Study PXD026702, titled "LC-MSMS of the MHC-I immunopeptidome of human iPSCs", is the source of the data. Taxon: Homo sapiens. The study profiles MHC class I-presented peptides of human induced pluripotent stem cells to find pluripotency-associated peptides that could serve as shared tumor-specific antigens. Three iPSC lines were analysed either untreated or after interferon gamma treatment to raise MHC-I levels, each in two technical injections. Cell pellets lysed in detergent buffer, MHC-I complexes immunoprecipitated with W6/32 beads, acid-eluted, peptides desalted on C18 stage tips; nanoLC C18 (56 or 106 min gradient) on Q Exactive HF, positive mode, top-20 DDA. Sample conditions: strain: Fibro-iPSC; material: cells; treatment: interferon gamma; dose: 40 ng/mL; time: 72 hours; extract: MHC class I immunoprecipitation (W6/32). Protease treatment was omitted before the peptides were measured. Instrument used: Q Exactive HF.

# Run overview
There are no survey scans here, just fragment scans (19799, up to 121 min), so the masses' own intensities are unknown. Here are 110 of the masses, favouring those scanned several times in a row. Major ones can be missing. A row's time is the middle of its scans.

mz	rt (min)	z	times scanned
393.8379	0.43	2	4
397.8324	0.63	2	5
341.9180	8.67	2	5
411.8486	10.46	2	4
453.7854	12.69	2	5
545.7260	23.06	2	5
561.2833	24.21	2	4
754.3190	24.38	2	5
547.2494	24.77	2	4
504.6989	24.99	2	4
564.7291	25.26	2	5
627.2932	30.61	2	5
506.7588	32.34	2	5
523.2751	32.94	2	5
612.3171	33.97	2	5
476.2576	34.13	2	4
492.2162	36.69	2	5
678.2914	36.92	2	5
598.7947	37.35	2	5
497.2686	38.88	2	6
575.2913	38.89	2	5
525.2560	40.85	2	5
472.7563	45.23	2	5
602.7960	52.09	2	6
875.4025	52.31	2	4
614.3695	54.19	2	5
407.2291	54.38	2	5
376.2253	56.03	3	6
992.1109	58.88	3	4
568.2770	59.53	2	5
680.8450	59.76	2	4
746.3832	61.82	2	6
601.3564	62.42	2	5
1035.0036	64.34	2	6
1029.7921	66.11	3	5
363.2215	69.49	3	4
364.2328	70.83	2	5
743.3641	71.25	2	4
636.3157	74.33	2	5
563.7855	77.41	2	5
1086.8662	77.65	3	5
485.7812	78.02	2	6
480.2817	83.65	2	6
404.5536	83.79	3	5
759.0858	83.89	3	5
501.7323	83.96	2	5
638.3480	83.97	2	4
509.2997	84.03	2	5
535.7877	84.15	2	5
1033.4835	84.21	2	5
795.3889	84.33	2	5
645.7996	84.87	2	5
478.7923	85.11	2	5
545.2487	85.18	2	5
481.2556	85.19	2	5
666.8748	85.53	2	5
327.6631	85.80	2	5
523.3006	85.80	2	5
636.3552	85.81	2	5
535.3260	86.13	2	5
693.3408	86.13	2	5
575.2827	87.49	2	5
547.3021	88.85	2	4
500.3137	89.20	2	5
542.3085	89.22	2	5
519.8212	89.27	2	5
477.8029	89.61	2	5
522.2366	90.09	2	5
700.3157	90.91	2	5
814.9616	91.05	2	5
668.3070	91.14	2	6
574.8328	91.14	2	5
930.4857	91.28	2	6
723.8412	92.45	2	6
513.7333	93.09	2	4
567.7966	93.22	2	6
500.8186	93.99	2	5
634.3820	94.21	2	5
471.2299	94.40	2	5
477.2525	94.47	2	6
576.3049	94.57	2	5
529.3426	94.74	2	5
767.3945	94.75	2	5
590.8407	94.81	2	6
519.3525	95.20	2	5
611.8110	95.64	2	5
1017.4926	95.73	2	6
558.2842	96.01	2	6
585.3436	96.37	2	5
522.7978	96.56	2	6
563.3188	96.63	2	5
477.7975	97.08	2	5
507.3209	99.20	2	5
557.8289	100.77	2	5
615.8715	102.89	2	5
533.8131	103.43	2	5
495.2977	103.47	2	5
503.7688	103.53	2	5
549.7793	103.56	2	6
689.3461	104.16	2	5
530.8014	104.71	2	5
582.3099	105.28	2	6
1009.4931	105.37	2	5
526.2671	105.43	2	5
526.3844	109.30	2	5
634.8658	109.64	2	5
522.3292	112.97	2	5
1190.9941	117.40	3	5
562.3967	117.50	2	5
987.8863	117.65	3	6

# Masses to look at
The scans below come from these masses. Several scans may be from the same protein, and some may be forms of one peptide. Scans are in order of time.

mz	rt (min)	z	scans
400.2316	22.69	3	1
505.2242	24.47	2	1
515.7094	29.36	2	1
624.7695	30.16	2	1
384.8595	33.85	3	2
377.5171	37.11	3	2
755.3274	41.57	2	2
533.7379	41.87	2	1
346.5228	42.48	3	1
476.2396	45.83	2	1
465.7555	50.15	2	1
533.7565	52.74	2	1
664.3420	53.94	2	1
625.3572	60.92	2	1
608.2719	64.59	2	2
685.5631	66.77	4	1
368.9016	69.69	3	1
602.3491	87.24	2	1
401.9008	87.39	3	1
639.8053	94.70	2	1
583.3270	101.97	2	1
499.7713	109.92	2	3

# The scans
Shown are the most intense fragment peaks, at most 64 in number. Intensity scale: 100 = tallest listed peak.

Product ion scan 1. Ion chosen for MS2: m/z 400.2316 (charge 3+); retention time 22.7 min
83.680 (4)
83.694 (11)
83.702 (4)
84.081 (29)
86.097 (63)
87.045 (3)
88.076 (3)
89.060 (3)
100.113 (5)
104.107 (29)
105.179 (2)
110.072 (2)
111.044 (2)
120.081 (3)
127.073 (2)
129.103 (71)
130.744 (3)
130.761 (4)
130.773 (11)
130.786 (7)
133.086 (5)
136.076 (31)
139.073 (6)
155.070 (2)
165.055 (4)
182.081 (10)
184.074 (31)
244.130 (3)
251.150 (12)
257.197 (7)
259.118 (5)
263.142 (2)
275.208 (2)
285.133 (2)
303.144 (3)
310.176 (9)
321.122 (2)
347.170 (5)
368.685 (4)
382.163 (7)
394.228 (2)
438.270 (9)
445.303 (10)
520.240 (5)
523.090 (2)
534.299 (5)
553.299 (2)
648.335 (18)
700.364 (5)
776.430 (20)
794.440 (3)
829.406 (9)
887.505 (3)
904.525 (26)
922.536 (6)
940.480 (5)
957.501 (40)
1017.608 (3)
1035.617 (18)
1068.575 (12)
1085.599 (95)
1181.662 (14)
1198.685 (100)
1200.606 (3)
Identified fragments:
- y1 +Y, 182.081
- y2 +K, 310.176
- y3 +K, 438.270
- y4 +D, 553.299
- y5 +F, 700.364
- y6 +E, 829.406
- y7 +K, 957.501
- y8 +K, 1085.599
- b8, 1017.608
- y7-NH3, 940.480
- y8-NH3, 1068.575
- y8-H2O(2+), 534.299
- p-H2O(3+), 394.228
- p, 1198.685
- int KEFD, 520.240
- imm(K-NH3), 84.081
- imm(L/I), 86.097
- imm(F), 120.081
- imm(Y), 136.076
Shortlist:
  IKKEFDKKY (prob. 0.99)
Protein: Dynein light chain 1, cytoplasmic (DYNLL1, P63167) (or a close relative)

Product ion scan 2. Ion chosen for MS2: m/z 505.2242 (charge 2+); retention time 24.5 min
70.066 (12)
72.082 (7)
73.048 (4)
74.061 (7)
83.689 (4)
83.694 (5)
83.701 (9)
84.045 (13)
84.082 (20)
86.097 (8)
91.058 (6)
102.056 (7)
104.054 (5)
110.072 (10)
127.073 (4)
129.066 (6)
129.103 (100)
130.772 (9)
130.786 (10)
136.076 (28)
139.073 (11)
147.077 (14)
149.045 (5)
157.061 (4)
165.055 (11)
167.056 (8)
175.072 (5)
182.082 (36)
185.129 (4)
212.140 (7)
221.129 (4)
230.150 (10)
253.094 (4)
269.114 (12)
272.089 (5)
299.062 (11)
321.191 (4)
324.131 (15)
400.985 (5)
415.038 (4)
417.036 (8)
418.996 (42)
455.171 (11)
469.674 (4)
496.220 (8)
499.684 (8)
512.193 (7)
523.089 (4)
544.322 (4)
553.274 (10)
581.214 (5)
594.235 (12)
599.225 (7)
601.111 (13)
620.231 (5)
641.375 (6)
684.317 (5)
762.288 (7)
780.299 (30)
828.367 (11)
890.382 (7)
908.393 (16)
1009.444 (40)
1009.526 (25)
Identified fragments:
- y1 +Y, 182.082
- y2 +S, 269.114
- y5 +HMG, 594.235
- y7 +AD, 780.299
- y8 +K, 908.393
- b2 +TK, 230.150
- b5 +ADH, 553.274
- b6 +M, 684.317
- b8 +GS, 828.367
- y7-H2O, 762.288
- y8-H2O, 890.382
- b2-H2O, 212.140
- a1, 74.061
- p-H2O(2+), 496.220
- p, 1009.444
- int ADH, 324.131
- int ADHM, 455.171
- imm(K-NH3), 84.082
- imm(M), 104.054
- imm(H), 110.072
- imm(Y), 136.076
Shortlist:
  TKADHMGSY (prob. 0.99)
Protein: HLA class II histocompatibility antigen, DO alpha chain (HLA-DOA, P06340)

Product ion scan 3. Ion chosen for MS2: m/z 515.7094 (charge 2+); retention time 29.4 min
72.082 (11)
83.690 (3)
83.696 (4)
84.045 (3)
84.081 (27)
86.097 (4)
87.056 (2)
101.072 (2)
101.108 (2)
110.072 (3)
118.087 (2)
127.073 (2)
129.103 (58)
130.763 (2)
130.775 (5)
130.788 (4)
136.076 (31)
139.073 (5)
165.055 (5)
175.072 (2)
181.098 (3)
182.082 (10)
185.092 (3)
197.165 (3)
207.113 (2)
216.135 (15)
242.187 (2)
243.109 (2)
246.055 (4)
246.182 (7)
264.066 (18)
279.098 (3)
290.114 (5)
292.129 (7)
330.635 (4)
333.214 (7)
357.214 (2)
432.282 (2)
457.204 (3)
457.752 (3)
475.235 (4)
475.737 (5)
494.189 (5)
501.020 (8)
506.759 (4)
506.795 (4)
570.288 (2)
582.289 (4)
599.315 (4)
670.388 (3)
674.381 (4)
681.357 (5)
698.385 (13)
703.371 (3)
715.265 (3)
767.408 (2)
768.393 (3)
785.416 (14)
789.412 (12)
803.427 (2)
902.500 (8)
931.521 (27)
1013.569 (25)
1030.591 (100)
Identified fragments:
- y1 +Y, 182.082
- b2 +YQ, 292.129
- b4 +SD, 494.189
- y2-NH3, 279.098
- imm(Q-NH3), 84.045
- imm(N), 87.056
- imm(Q), 101.072
- imm(Y), 136.076
Shortlist:
  YQSDPSGNY (prob. 0.90)
Protein: Proteasome subunit alpha type-4 (PSMA4, P25789)
Likely co-fragmented peptide: KLDNQVSKV [z=2] - y1 118.087, b2 242.187, y2 246.182, y3 333.214, b3 357.214, y4 432.282, b5 599.315, y6 674.381, b6 698.385, b7 785.416, y7 789.412, y8 902.500

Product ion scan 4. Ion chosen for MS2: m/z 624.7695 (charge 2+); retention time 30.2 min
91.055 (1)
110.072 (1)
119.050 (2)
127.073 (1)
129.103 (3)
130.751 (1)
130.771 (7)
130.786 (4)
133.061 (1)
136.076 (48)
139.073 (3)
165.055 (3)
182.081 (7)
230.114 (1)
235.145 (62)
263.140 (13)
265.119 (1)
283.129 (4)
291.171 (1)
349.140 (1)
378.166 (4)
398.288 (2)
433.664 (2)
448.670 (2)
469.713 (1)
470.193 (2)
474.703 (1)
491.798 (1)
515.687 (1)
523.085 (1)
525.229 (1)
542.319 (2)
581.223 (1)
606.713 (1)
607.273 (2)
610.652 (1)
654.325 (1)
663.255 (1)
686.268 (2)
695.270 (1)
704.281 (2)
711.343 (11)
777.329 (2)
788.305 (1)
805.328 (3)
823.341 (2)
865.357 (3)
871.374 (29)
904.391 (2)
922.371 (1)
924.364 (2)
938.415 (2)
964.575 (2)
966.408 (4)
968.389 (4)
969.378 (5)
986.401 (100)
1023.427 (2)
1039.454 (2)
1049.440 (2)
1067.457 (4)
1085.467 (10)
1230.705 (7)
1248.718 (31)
Identified fragments:
- y1 +Y, 182.081
- y2 +T, 283.129
- y5 +RNT, 654.325
- y6 +G, 711.343
- y7 +C[Carbamidomethyl], 871.374
- y8 +D, 986.401
- y9 +V, 1085.467
- b2 +YV, 263.140
- b3 +D, 378.166
- b7, 865.357
- b8 +T, 966.408
- b9 +T, 1067.457
- y2-H2O, 265.119
- y8-H2O, 968.389
- y8-NH3, 969.378
- b8-H2O(2+), 474.703
- b9-H2O, 1049.440
- b9-H2O(2+), 525.229
- a2, 235.145
- a8, 938.415
- imm(Y), 136.076
Shortlist:
  YVDC[Carbamidomethyl]GRNTTY (prob. 0.99)
Protein: Transmembrane protein 106B (TMEM106B, Q9NUM4)

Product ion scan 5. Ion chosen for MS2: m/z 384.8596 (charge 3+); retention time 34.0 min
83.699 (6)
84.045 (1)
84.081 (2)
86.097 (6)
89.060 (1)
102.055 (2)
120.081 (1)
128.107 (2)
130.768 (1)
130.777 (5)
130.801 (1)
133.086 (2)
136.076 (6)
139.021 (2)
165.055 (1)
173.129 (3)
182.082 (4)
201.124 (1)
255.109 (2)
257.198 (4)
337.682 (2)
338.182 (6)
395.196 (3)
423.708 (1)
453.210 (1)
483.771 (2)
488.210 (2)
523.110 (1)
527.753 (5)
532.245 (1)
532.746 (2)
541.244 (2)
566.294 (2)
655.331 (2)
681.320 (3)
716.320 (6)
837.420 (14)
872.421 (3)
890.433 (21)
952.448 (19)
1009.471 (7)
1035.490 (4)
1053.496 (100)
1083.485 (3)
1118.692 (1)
Identified fragments:
- y1 +Y, 182.082
- y2 +R, 338.182
- y3 +D, 453.210
- y4 +I, 566.294
- y5 +D, 681.320
- y6 +R, 837.420
- y7 +D, 952.448
- y8 +T, 1053.496
- b2 +VT, 201.124
- y8-H2O, 1035.490
- a2, 173.129
- int TDRD, 488.210
- imm(L/I), 86.097
- imm(Y), 136.076
Shortlist:
  VTDRDIDRY (prob. 0.99)
Protein: Separin (ESPL1, Q14674)

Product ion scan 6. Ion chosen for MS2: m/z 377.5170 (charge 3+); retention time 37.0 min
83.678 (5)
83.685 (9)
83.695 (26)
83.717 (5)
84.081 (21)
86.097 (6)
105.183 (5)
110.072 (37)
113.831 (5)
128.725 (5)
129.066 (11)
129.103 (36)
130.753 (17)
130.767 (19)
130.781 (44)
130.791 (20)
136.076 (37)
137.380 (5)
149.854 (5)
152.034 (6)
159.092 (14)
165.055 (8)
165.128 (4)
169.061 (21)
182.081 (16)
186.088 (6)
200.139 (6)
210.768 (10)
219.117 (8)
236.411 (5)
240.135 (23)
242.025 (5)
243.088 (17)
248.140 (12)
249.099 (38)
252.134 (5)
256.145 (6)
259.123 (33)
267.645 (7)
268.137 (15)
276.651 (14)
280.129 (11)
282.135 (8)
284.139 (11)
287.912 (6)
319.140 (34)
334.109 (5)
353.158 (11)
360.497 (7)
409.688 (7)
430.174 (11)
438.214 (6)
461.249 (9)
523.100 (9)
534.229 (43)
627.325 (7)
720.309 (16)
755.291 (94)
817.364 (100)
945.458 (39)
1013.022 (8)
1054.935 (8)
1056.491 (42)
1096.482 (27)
Identified fragments:
- y1 +Y, 182.081
- y2 +H, 319.140
- y4 +SQ, 534.229
- y5 +W, 720.309
- y6 +P, 817.364
- y7 +K, 945.458
- b2 +GQ, 186.088
- y3-NH3, 430.174
- y8-NH3, 1056.491
- b2-NH3, 169.061
- int SQH, 353.158
- imm(K-NH3), 84.081
- imm(H), 110.072
- imm(Y), 136.076
- imm(W), 159.092
Shortlist:
  GQKPWSQHY (prob. 0.99)
Protein: Heterogeneous nuclear ribonucleoprotein U (HNRNPU, Q00839)

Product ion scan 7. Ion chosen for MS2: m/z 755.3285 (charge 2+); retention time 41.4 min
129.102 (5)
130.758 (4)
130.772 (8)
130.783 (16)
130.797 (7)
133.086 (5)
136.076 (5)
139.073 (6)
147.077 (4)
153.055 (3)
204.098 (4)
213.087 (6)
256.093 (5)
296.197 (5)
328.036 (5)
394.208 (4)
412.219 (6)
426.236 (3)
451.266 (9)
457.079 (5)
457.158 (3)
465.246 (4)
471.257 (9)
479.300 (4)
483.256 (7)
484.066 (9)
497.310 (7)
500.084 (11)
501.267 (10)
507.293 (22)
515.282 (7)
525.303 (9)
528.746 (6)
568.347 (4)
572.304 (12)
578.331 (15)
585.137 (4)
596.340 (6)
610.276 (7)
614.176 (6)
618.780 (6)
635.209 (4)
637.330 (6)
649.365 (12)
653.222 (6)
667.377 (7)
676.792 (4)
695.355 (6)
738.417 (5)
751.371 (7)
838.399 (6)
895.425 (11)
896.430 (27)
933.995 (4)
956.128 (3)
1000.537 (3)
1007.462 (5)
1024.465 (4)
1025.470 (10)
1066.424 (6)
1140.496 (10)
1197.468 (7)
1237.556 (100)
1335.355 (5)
Identified fragments:
- y3 +LRY, 451.266
- y5 +GE, 637.330
- y6 +N, 751.371
- y7 +S, 838.399
- y8 +G, 895.425
- y9 +E, 1024.465
- y11(2+) +PD, 618.780
- b3-H2O, 256.093
- imm(Y), 136.076
Shortlist:
  ASDPDEGSNGELRY (prob. 0.90)
Protein: Protocadherin alpha-C2 (PCDHAC2, Q9Y5I4)

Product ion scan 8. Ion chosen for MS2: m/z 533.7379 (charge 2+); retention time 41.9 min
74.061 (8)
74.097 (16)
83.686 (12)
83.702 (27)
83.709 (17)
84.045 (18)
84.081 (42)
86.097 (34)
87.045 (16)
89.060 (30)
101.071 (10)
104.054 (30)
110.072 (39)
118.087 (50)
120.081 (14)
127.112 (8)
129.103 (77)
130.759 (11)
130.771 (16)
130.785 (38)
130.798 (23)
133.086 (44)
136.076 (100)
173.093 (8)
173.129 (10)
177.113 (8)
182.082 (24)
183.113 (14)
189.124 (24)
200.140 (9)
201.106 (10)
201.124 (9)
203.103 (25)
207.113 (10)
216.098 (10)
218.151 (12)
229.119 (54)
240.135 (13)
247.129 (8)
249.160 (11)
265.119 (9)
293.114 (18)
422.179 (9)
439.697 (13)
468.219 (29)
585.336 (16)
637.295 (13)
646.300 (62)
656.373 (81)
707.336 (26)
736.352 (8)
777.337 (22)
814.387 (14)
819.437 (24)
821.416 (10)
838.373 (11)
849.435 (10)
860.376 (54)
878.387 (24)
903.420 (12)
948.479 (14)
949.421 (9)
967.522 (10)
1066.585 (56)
Identified fragments:
- y1 +Y, 182.082
- y6, 707.336
- y7 +M, 838.373
- y8(2+) +P, 468.219
- a2, 201.106
- imm(Q-NH3), 84.045
- imm(K-NH3), 84.081
- imm(Q), 101.071
- imm(M), 104.054
- imm(Y), 136.076
Shortlist:
  MPMGPDQKY (prob. 0.99)
Protein: Nuclear receptor coactivator 3 (NCOA3, Q9Y6Q9)
Likely co-fragmented peptide: KQISQAYEV [z=2] - y1 118.087, y2 247.129, b5 585.336, b6 656.373, b7 819.437, b8 948.479

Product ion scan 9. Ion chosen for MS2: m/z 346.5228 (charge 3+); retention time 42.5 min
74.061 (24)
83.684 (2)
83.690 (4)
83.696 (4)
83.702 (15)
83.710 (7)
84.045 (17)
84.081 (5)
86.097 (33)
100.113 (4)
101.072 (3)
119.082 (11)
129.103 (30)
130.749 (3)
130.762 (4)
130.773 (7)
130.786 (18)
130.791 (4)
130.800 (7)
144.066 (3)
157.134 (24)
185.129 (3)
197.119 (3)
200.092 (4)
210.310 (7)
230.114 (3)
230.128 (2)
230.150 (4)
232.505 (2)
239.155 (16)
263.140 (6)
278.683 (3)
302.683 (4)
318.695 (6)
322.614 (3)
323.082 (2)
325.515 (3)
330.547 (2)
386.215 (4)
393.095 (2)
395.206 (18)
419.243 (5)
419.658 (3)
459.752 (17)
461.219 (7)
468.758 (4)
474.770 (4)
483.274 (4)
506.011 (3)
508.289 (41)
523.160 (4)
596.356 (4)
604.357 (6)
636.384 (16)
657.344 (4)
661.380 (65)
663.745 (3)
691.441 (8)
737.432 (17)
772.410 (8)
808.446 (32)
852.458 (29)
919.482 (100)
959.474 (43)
Identified fragments:
- y2 +PF, 263.140
- y3 +R, 419.243
- y5 +GK, 604.357
- y5(2+), 302.683
- y6 +G, 661.380
- y7 +F, 808.446
- y8(2+) +Q, 468.758
- b2 +TQ, 230.114
- y8-NH3, 919.482
- a1, 74.061
- imm(Q-NH3), 84.045
- imm(K-NH3), 84.081
- imm(Q), 101.072
Shortlist:
  TQFGGKRPF (prob. 0.99)
Protein: Proteasome subunit alpha type-4 (PSMA4, P25789)

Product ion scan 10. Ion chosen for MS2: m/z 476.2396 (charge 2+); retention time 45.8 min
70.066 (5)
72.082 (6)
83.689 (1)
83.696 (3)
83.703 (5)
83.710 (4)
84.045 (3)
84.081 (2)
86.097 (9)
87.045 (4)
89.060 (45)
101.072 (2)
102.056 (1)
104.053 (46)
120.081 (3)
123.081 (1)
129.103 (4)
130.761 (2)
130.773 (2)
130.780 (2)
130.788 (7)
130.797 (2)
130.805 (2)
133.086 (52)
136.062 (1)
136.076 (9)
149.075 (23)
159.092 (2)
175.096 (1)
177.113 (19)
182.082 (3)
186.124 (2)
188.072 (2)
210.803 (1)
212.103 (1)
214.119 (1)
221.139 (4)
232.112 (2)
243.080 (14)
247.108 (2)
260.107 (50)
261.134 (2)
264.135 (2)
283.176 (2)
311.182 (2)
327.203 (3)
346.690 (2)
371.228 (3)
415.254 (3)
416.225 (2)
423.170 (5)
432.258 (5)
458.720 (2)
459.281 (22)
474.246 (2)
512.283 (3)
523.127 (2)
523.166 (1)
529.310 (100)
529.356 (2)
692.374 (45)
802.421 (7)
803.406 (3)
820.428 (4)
Identified fragments:
- y4, 432.258
- y5 +P, 529.310
- y6 +Y, 692.374
- y6(2+), 346.690
- y7 +Q, 820.428
- b2 +MQ, 260.107
- b3 +Y, 423.170
- y5-NH3, 512.283
- y7-H2O, 802.421
- y7-NH3, 803.406
- b2-NH3, 243.080
- a2, 232.112
- int PGR, 311.182
- int YPGR, 474.246
- imm(P), 70.066
- imm(Q-NH3), 84.045
- imm(L/I), 86.097
- imm(Q), 101.072
- imm(M), 104.053
- imm(Y), 136.076
Shortlist:
  MQYPGRSL (prob. 0.99)
Protein: ATP-dependent RNA helicase DDX24 (DDX24, Q9GZR7)

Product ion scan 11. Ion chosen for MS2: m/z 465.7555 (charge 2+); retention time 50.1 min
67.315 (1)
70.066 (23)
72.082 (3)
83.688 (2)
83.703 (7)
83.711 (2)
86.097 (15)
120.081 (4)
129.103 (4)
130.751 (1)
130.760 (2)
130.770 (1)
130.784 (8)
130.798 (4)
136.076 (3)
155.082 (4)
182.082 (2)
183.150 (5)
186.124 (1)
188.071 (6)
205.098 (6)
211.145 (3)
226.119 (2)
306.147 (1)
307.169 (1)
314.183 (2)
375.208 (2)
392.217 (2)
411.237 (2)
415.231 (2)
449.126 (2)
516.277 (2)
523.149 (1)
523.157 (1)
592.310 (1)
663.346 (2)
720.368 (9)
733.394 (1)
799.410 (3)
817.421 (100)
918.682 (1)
Identified fragments:
- y1 +W, 205.098
- y2 +T, 306.147
- y5 +GKT, 592.310
- y6 +A, 663.346
- y7 +G, 720.368
- y8 +P, 817.421
- b2 +LP, 211.145
- y8-H2O, 799.410
- a2, 183.150
- int PG, 155.082
- int GK, 186.124
- int PGA, 226.119
- int GAGK, 314.183
- int PGAGK, 411.237
- imm(P), 70.066
- imm(L/I), 86.097
Shortlist:
  LPGAGKTTW (prob. 0.99)
Protein: Heterogeneous nuclear ribonucleoprotein U (HNRNPU, Q00839)

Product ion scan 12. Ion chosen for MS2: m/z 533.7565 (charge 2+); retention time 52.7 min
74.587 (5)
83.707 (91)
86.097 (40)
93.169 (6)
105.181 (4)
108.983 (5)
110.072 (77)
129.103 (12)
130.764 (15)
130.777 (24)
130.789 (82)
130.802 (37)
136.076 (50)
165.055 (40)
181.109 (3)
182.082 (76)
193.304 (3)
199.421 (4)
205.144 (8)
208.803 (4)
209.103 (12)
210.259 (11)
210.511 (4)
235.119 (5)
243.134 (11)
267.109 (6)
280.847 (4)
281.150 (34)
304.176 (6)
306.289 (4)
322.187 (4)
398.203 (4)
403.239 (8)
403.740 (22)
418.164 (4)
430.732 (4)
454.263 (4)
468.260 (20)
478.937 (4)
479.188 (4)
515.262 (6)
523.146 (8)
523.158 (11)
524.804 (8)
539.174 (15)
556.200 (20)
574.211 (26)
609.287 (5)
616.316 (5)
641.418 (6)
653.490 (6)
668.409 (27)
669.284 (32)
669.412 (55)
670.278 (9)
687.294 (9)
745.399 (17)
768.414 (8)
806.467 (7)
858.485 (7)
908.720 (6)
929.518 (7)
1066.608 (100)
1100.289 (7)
Identified fragments:
- y1 +Y, 182.082
- y2 +V, 281.150
- b5, 574.211
- b6 +I, 687.294
- b5-H2O, 556.200
- b6-H2O, 669.284
- b6-NH3, 670.278
- imm(L/I), 86.097
- imm(Y), 136.076
Shortlist:
  ETDNNIVVY (prob. 0.90)
Protein: 6-pyruvoyl tetrahydrobiopterin synthase (PTS, Q03393)

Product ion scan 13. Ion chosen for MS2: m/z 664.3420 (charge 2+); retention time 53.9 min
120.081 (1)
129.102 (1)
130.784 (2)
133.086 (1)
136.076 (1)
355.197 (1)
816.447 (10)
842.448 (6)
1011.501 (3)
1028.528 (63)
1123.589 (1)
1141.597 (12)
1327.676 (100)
Identified fragments:
- y6, 816.447
- y8 +PD, 1028.528
- b10, 1123.589
- y8-NH3, 1011.501
- p, 1327.676
Shortlist:
  LADPDEVARRW (prob. 0.90)
Protein: Protein C-ets-2 (ETS2, P15036)

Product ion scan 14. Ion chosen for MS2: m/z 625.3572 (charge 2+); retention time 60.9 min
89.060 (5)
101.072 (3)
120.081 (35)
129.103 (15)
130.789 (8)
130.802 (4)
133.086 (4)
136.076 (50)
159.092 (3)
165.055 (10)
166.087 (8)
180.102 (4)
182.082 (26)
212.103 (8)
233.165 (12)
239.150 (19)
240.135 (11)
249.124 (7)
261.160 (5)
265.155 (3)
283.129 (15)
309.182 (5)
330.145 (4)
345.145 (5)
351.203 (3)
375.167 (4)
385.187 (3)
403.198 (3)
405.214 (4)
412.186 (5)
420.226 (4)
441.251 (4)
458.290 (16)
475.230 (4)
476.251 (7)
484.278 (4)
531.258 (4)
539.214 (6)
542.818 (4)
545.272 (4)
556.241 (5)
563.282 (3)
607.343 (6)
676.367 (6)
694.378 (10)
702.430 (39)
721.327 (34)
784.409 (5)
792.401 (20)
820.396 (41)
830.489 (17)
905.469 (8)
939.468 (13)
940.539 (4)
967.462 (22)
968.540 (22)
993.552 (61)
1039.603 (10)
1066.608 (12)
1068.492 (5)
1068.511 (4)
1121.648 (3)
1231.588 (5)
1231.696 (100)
Identified fragments:
- y1 +F, 166.087
- y2 +V, 265.155
- y6, 702.430
- y7 +Q, 830.489
- y8 +Y, 993.552
- y9 +K, 1121.648
- b3 +QKY, 420.226
- b9(2+), 542.818
- b2-H2O, 239.150
- b2-NH3, 240.135
- b3-NH3, 403.198
- b4-NH3, 531.258
- b6-NH3, 784.409
- b8-NH3, 968.540
- b8-H2O(2+), 484.278
- b9-H2O, 1066.608
- a1, 101.072
- imm(F), 120.081
- imm(Y), 136.076
Shortlist:
  QKYQPRIAVF (prob. 0.99)
Protein: G/T mismatch-specific thymine DNA glycosylase (TDG, Q13569)

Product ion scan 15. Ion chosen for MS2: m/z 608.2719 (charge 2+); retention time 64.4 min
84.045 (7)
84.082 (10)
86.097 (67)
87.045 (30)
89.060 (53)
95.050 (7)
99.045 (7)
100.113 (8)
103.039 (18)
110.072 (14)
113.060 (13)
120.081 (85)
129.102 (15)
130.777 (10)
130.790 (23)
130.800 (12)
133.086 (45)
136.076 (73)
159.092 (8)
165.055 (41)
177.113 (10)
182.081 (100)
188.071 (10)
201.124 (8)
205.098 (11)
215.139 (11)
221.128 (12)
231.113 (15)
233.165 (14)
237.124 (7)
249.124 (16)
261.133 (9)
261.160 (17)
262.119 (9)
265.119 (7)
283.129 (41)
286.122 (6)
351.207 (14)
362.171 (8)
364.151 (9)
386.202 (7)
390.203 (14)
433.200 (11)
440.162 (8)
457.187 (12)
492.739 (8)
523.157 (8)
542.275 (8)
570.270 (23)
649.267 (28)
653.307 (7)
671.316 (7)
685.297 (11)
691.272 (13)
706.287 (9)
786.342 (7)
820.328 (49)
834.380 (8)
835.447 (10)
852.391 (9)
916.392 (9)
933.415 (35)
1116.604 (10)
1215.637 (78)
Identified fragments:
- y1 +Y, 182.081
- y2 +T, 283.129
- y8, 852.391
- b2 +FT, 249.124
- b3 +D, 364.151
- b6 +PGM, 649.267
- b7 +G, 706.287
- b8 +N, 820.328
- b9 +L, 933.415
- y2-H2O, 265.119
- y8-H2O, 834.380
- b2-H2O, 231.113
- b9-NH3, 916.392
- a2, 221.128
- int LT, 215.139
- int PGM, 286.122
- int GNLT, 386.202
- int PGMGN, 457.187
- int PGMGNL, 570.270
- imm(L/I), 86.097
- imm(F), 120.081
- imm(Y), 136.076
Shortlist:
  FTDPGMGNLTY (prob. 0.99)
Protein: Low-density lipoprotein receptor-related protein 4 (LRP4, O75096)

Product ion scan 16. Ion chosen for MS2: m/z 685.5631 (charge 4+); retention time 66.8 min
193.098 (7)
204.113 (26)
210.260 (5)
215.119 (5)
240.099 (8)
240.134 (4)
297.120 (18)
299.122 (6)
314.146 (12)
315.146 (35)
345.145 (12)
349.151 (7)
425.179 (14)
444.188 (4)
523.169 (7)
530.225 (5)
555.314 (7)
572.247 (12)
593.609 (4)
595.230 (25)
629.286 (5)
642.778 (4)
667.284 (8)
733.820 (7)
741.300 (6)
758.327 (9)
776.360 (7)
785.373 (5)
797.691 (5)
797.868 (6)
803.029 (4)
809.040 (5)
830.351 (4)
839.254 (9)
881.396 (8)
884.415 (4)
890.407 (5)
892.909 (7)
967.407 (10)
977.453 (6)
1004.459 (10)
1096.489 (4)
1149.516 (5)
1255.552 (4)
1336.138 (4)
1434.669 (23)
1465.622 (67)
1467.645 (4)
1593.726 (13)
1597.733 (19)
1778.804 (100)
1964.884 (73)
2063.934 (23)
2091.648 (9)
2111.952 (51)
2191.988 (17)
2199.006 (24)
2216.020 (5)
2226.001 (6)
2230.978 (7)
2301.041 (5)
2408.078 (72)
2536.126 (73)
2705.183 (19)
Identified fragments:
- y2 +YY, 345.145
- y4 +QG, 530.225
- y5 +H, 667.284
- y6 +Y, 830.351
- y7 +H, 967.407
- y11, 1465.622
- y12 +K, 1593.726
- y14 +GQ, 1778.804
- y14(3+), 593.609
- y15 +W, 1964.884
- y16 +F, 2111.952
- y19(3+) +QGQ, 809.040
- b2 +WQ, 315.146
- y14-NH3(2+), 881.396
- y19-NH3, 2408.078
- y20-NH3, 2536.126
- b6-NH3, 758.327
- b17-H2O, 2191.988
- int QQG, 314.146
- int QGY, 349.151
Shortlist:
  WQQGQFWGQKPWSQHYHQGYY (prob. 0.99)
Protein: Heterogeneous nuclear ribonucleoprotein U (HNRNPU, Q00839)

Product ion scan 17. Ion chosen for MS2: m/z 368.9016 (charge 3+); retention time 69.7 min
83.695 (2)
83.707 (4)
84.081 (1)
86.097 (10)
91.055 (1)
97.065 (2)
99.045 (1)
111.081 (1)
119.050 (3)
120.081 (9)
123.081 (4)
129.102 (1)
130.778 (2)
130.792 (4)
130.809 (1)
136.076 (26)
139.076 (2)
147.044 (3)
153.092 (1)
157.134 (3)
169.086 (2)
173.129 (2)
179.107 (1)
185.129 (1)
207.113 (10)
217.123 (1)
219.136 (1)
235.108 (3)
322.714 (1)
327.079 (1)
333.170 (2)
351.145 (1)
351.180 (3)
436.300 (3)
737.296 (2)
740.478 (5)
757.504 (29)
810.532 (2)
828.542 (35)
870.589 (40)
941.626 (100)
Identified fragments:
- y6, 757.504
- y7 +I, 870.589
- y8 +A, 941.626
- b2 +YA, 235.108
- y6-NH3, 740.478
- a2, 207.113
- int AI-CO, 157.134
- int AI, 185.129
- imm(L/I), 86.097
- imm(Y), 136.076
Shortlist:
  YAITRVLRL (prob. 0.85)
  SFLLRRLVT (prob. 0.10)
Protein: Acyl-CoA dehydrogenase family member 11 (ACAD11, Q709F0)

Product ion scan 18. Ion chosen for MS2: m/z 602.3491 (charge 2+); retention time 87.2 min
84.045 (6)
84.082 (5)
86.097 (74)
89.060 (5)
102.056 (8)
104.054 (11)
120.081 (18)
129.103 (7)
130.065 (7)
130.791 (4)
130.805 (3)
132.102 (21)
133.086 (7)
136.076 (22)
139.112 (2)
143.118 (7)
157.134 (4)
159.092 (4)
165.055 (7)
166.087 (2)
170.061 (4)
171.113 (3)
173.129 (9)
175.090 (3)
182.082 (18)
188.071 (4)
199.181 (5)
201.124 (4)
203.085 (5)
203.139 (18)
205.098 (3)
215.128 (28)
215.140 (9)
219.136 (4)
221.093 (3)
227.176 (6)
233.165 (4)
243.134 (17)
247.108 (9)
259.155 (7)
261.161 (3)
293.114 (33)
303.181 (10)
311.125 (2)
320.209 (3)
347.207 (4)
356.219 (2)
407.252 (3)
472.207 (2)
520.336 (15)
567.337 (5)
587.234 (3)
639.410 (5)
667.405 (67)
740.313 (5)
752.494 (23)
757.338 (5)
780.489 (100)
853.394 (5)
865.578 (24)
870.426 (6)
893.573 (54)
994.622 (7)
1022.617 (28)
Identified fragments:
- y1 +Y, 182.082
- y2 +E, 311.125
- b3 +RHL, 407.252
- b4 +L, 520.336
- b5 +F, 667.405
- b6 +L, 780.489
- b7 +L, 893.573
- b8 +E, 1022.617
- y2-H2O, 293.114
- a5, 639.410
- a6, 752.494
- a7, 865.578
- a8, 994.622
- int LL-CO, 199.181
- int LE-CO, 215.140
- int LL, 227.176
- int LF-CO, 233.165
- int LE, 243.134
- int LF, 261.161
- int LLE, 356.219
- imm(E-H2O), 84.045
- imm(L/I), 86.097
- imm(E), 102.056
- imm(F), 120.081
- imm(Y), 136.076
Shortlist:
  RHLLFLLEY (prob. 0.99)
Protein: Mediator of RNA polymerase II transcription subunit 16 (MED16, Q9Y2X0)

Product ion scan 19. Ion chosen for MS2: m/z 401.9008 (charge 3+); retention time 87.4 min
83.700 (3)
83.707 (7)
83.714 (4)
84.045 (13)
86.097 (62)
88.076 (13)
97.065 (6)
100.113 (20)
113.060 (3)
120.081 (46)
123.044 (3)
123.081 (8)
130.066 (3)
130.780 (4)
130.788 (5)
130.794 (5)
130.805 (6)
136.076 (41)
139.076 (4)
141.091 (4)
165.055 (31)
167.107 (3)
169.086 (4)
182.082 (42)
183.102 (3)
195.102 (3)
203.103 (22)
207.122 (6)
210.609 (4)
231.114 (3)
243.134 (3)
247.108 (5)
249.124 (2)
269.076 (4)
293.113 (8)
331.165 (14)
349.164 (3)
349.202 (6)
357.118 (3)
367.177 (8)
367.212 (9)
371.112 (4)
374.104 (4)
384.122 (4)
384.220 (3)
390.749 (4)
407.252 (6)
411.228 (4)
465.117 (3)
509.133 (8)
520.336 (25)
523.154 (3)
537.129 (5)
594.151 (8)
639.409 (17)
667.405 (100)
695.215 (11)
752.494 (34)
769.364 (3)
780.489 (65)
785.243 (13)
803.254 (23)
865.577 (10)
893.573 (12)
Same neutral mass as scan 18, in a different charge state and at about the same time. Recurring here: scan 18's b3, b4, b5, b6, b7 and y1.
Identified fragments:
- y1 +Y, 182.082
- b3 +RHL, 407.252
- b4 +L, 520.336
- b5 +F, 667.405
- b6 +L, 780.489
- b6(2+), 390.749
- b7 +L, 893.573
- y2-H2O, 293.113
- b2-NH3(2+), 139.076
- a5, 639.409
- a6, 752.494
- a7, 865.577
- int LE, 243.134
- imm(E-H2O), 84.045
- imm(L/I), 86.097
- imm(F), 120.081
- imm(Y), 136.076
Shortlist:
  RHLLFLLEY (prob. 0.99)
Protein: Mediator of RNA polymerase II transcription subunit 16 (MED16, Q9Y2X0)

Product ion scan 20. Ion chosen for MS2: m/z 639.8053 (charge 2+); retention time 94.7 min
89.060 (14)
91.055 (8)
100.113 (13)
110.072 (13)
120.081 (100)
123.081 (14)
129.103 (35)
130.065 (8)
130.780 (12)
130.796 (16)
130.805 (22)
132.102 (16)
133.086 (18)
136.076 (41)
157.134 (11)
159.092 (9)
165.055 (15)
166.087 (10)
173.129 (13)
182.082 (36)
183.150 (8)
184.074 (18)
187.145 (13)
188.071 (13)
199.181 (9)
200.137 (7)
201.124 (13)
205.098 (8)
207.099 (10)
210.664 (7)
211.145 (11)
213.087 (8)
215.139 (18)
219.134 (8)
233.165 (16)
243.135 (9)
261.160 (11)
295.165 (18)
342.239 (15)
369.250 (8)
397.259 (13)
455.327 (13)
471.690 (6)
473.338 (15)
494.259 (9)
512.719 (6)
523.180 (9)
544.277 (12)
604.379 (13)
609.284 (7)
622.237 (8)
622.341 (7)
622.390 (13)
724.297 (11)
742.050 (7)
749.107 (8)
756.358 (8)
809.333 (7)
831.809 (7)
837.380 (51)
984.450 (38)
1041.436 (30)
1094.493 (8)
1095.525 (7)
Identified fragments:
- y1 +Y, 182.082
- y2 +L, 295.165
- b2 +DP, 213.087
- b7, 724.297
- b8 +L, 837.380
- b9 +F, 984.450
- int PDPAL, 494.259
- imm(F), 120.081
- imm(Y), 136.076
Shortlist:
  DPMPDPALFLY (prob. 0.99)
Protein: Coiled-coil domain-containing 92B (CCDC92B, A0A8I5KY20)

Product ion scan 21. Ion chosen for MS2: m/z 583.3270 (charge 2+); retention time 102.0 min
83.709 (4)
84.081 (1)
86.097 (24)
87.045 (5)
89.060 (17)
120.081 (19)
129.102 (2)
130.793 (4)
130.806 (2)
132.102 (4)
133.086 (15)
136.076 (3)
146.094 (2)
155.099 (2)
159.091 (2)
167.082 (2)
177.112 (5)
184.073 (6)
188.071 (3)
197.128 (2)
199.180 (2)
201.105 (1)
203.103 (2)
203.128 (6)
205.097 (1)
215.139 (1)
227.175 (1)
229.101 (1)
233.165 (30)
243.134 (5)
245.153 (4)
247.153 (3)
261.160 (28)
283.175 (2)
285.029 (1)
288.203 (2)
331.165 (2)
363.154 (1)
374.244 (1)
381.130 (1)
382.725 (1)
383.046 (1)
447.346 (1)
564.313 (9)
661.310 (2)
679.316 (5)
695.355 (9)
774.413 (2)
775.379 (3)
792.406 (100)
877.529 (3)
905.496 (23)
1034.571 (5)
Identified fragments:
- y1 +L, 132.102
- y2 +R, 288.203
- y4 +FE, 564.313
- y5 +M, 695.355
- y6 +P, 792.406
- y7 +L, 905.496
- b2 +FL, 261.160
- b3 +L, 374.244
- y6-NH3, 775.379
- a2, 233.165
- int LL-CO, 199.180
- int PM-CO, 201.105
- int LL, 227.175
- int PM, 229.101
- int PMFER, 661.310
- imm(L/I), 86.097
- imm(F), 120.081
Shortlist:
  FLLPMFERL (prob. 0.99)
Protein: ATP-dependent RNA helicase DDX54 (DDX54, Q8TDD1)

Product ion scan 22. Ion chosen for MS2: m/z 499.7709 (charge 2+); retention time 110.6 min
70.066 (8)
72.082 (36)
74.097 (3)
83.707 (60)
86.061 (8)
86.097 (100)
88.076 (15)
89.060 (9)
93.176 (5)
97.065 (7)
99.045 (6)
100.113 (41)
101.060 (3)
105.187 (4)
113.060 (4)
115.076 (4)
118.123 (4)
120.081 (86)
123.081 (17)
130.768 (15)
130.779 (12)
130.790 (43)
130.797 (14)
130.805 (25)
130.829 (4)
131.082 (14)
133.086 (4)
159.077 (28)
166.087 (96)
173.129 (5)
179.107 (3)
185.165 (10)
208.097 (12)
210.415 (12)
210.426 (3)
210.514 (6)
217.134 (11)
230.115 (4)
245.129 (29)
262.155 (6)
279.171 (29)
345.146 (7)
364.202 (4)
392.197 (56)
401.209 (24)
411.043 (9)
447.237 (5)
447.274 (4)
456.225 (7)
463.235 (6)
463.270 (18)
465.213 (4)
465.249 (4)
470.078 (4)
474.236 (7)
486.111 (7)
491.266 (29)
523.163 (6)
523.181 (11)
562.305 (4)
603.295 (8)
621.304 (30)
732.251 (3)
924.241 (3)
Identified fragments:
- y1 +F, 166.087
- y2 +L, 279.171
- b2 +SA, 159.077
- b3 +A, 230.115
- b5 +PF, 474.236
- b6 +F, 621.304
- b5-H2O, 456.225
- b6-H2O, 603.295
- a2, 131.082
- int PF-CO, 217.134
- int PF, 245.129
- int PFF, 392.197
- int APFF, 463.235
- int PFFV, 491.266
- imm(P), 70.066
- imm(V), 72.082
- imm(L/I), 86.097
- imm(F), 120.081
Shortlist:
  SAAPFFVLF (prob. 0.99)
Protein: Zinc transporter SLC39A7 (SLC39A7, Q92504)

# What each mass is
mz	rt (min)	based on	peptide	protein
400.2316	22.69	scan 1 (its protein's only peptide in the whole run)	IKKEFDKKY	DYNLL1 (or a close relative) (rests on one peptide)
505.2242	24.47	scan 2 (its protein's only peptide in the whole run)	TKADHMGSY	HLA-DOA (rests on one peptide)
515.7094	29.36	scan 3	YQSDPSGNY	PSMA4
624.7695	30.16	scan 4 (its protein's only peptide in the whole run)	YVDC[Carbamidomethyl]GRNTTY	TMEM106B (rests on one peptide)
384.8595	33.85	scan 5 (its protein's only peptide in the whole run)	VTDRDIDRY	ESPL1 (rests on one peptide)
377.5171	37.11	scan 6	GQKPWSQHY	HNRNPU
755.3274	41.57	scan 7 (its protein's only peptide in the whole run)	ASDPDEGSNGELRY	PCDHAC2 (rests on one peptide)
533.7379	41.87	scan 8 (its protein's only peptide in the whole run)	MPMGPDQKY	NCOA3 (rests on one peptide)
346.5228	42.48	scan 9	TQFGGKRPF	PSMA4
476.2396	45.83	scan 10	MQYPGRSL	DDX24
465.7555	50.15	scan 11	LPGAGKTTW	HNRNPU
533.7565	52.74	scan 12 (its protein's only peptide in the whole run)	ETDNNIVVY	PTS (rests on one peptide)
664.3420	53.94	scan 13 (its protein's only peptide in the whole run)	LADPDEVARRW	ETS2 (rests on one peptide)
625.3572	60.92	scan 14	QKYQPRIAVF	TDG
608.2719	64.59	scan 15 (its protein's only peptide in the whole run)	FTDPGMGNLTY	LRP4 (rests on one peptide)
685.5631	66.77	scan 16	WQQGQFWGQKPWSQHYHQGYY	HNRNPU
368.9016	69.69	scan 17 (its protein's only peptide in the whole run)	YAITRVLRL	ACAD11 (rests on one peptide)
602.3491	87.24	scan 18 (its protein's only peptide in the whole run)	RHLLFLLEY	MED16 (rests on one peptide)
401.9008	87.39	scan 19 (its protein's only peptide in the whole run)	RHLLFLLEY	MED16 (rests on one peptide)
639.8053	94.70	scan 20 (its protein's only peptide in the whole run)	DPMPDPALFLY	CCDC92B (rests on one peptide)
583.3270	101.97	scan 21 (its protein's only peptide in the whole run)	FLLPMFERL	DDX54 (rests on one peptide)
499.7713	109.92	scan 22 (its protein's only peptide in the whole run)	SAAPFFVLF	SLC39A7 (rests on one peptide)

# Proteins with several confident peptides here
- Scans 3 and 9: 2 peptides of Proteasome subunit alpha type-4 (PSMA4, P25789). These scans cover residues 122-130 and 148-156 of its 261 residues.
- Scans 6, 11 and 16: 3 peptides of Heterogeneous nuclear ribonucleoprotein U (HNRNPU, Q00839). These scans cover residues 505-513 and 805-825 of its 825 residues.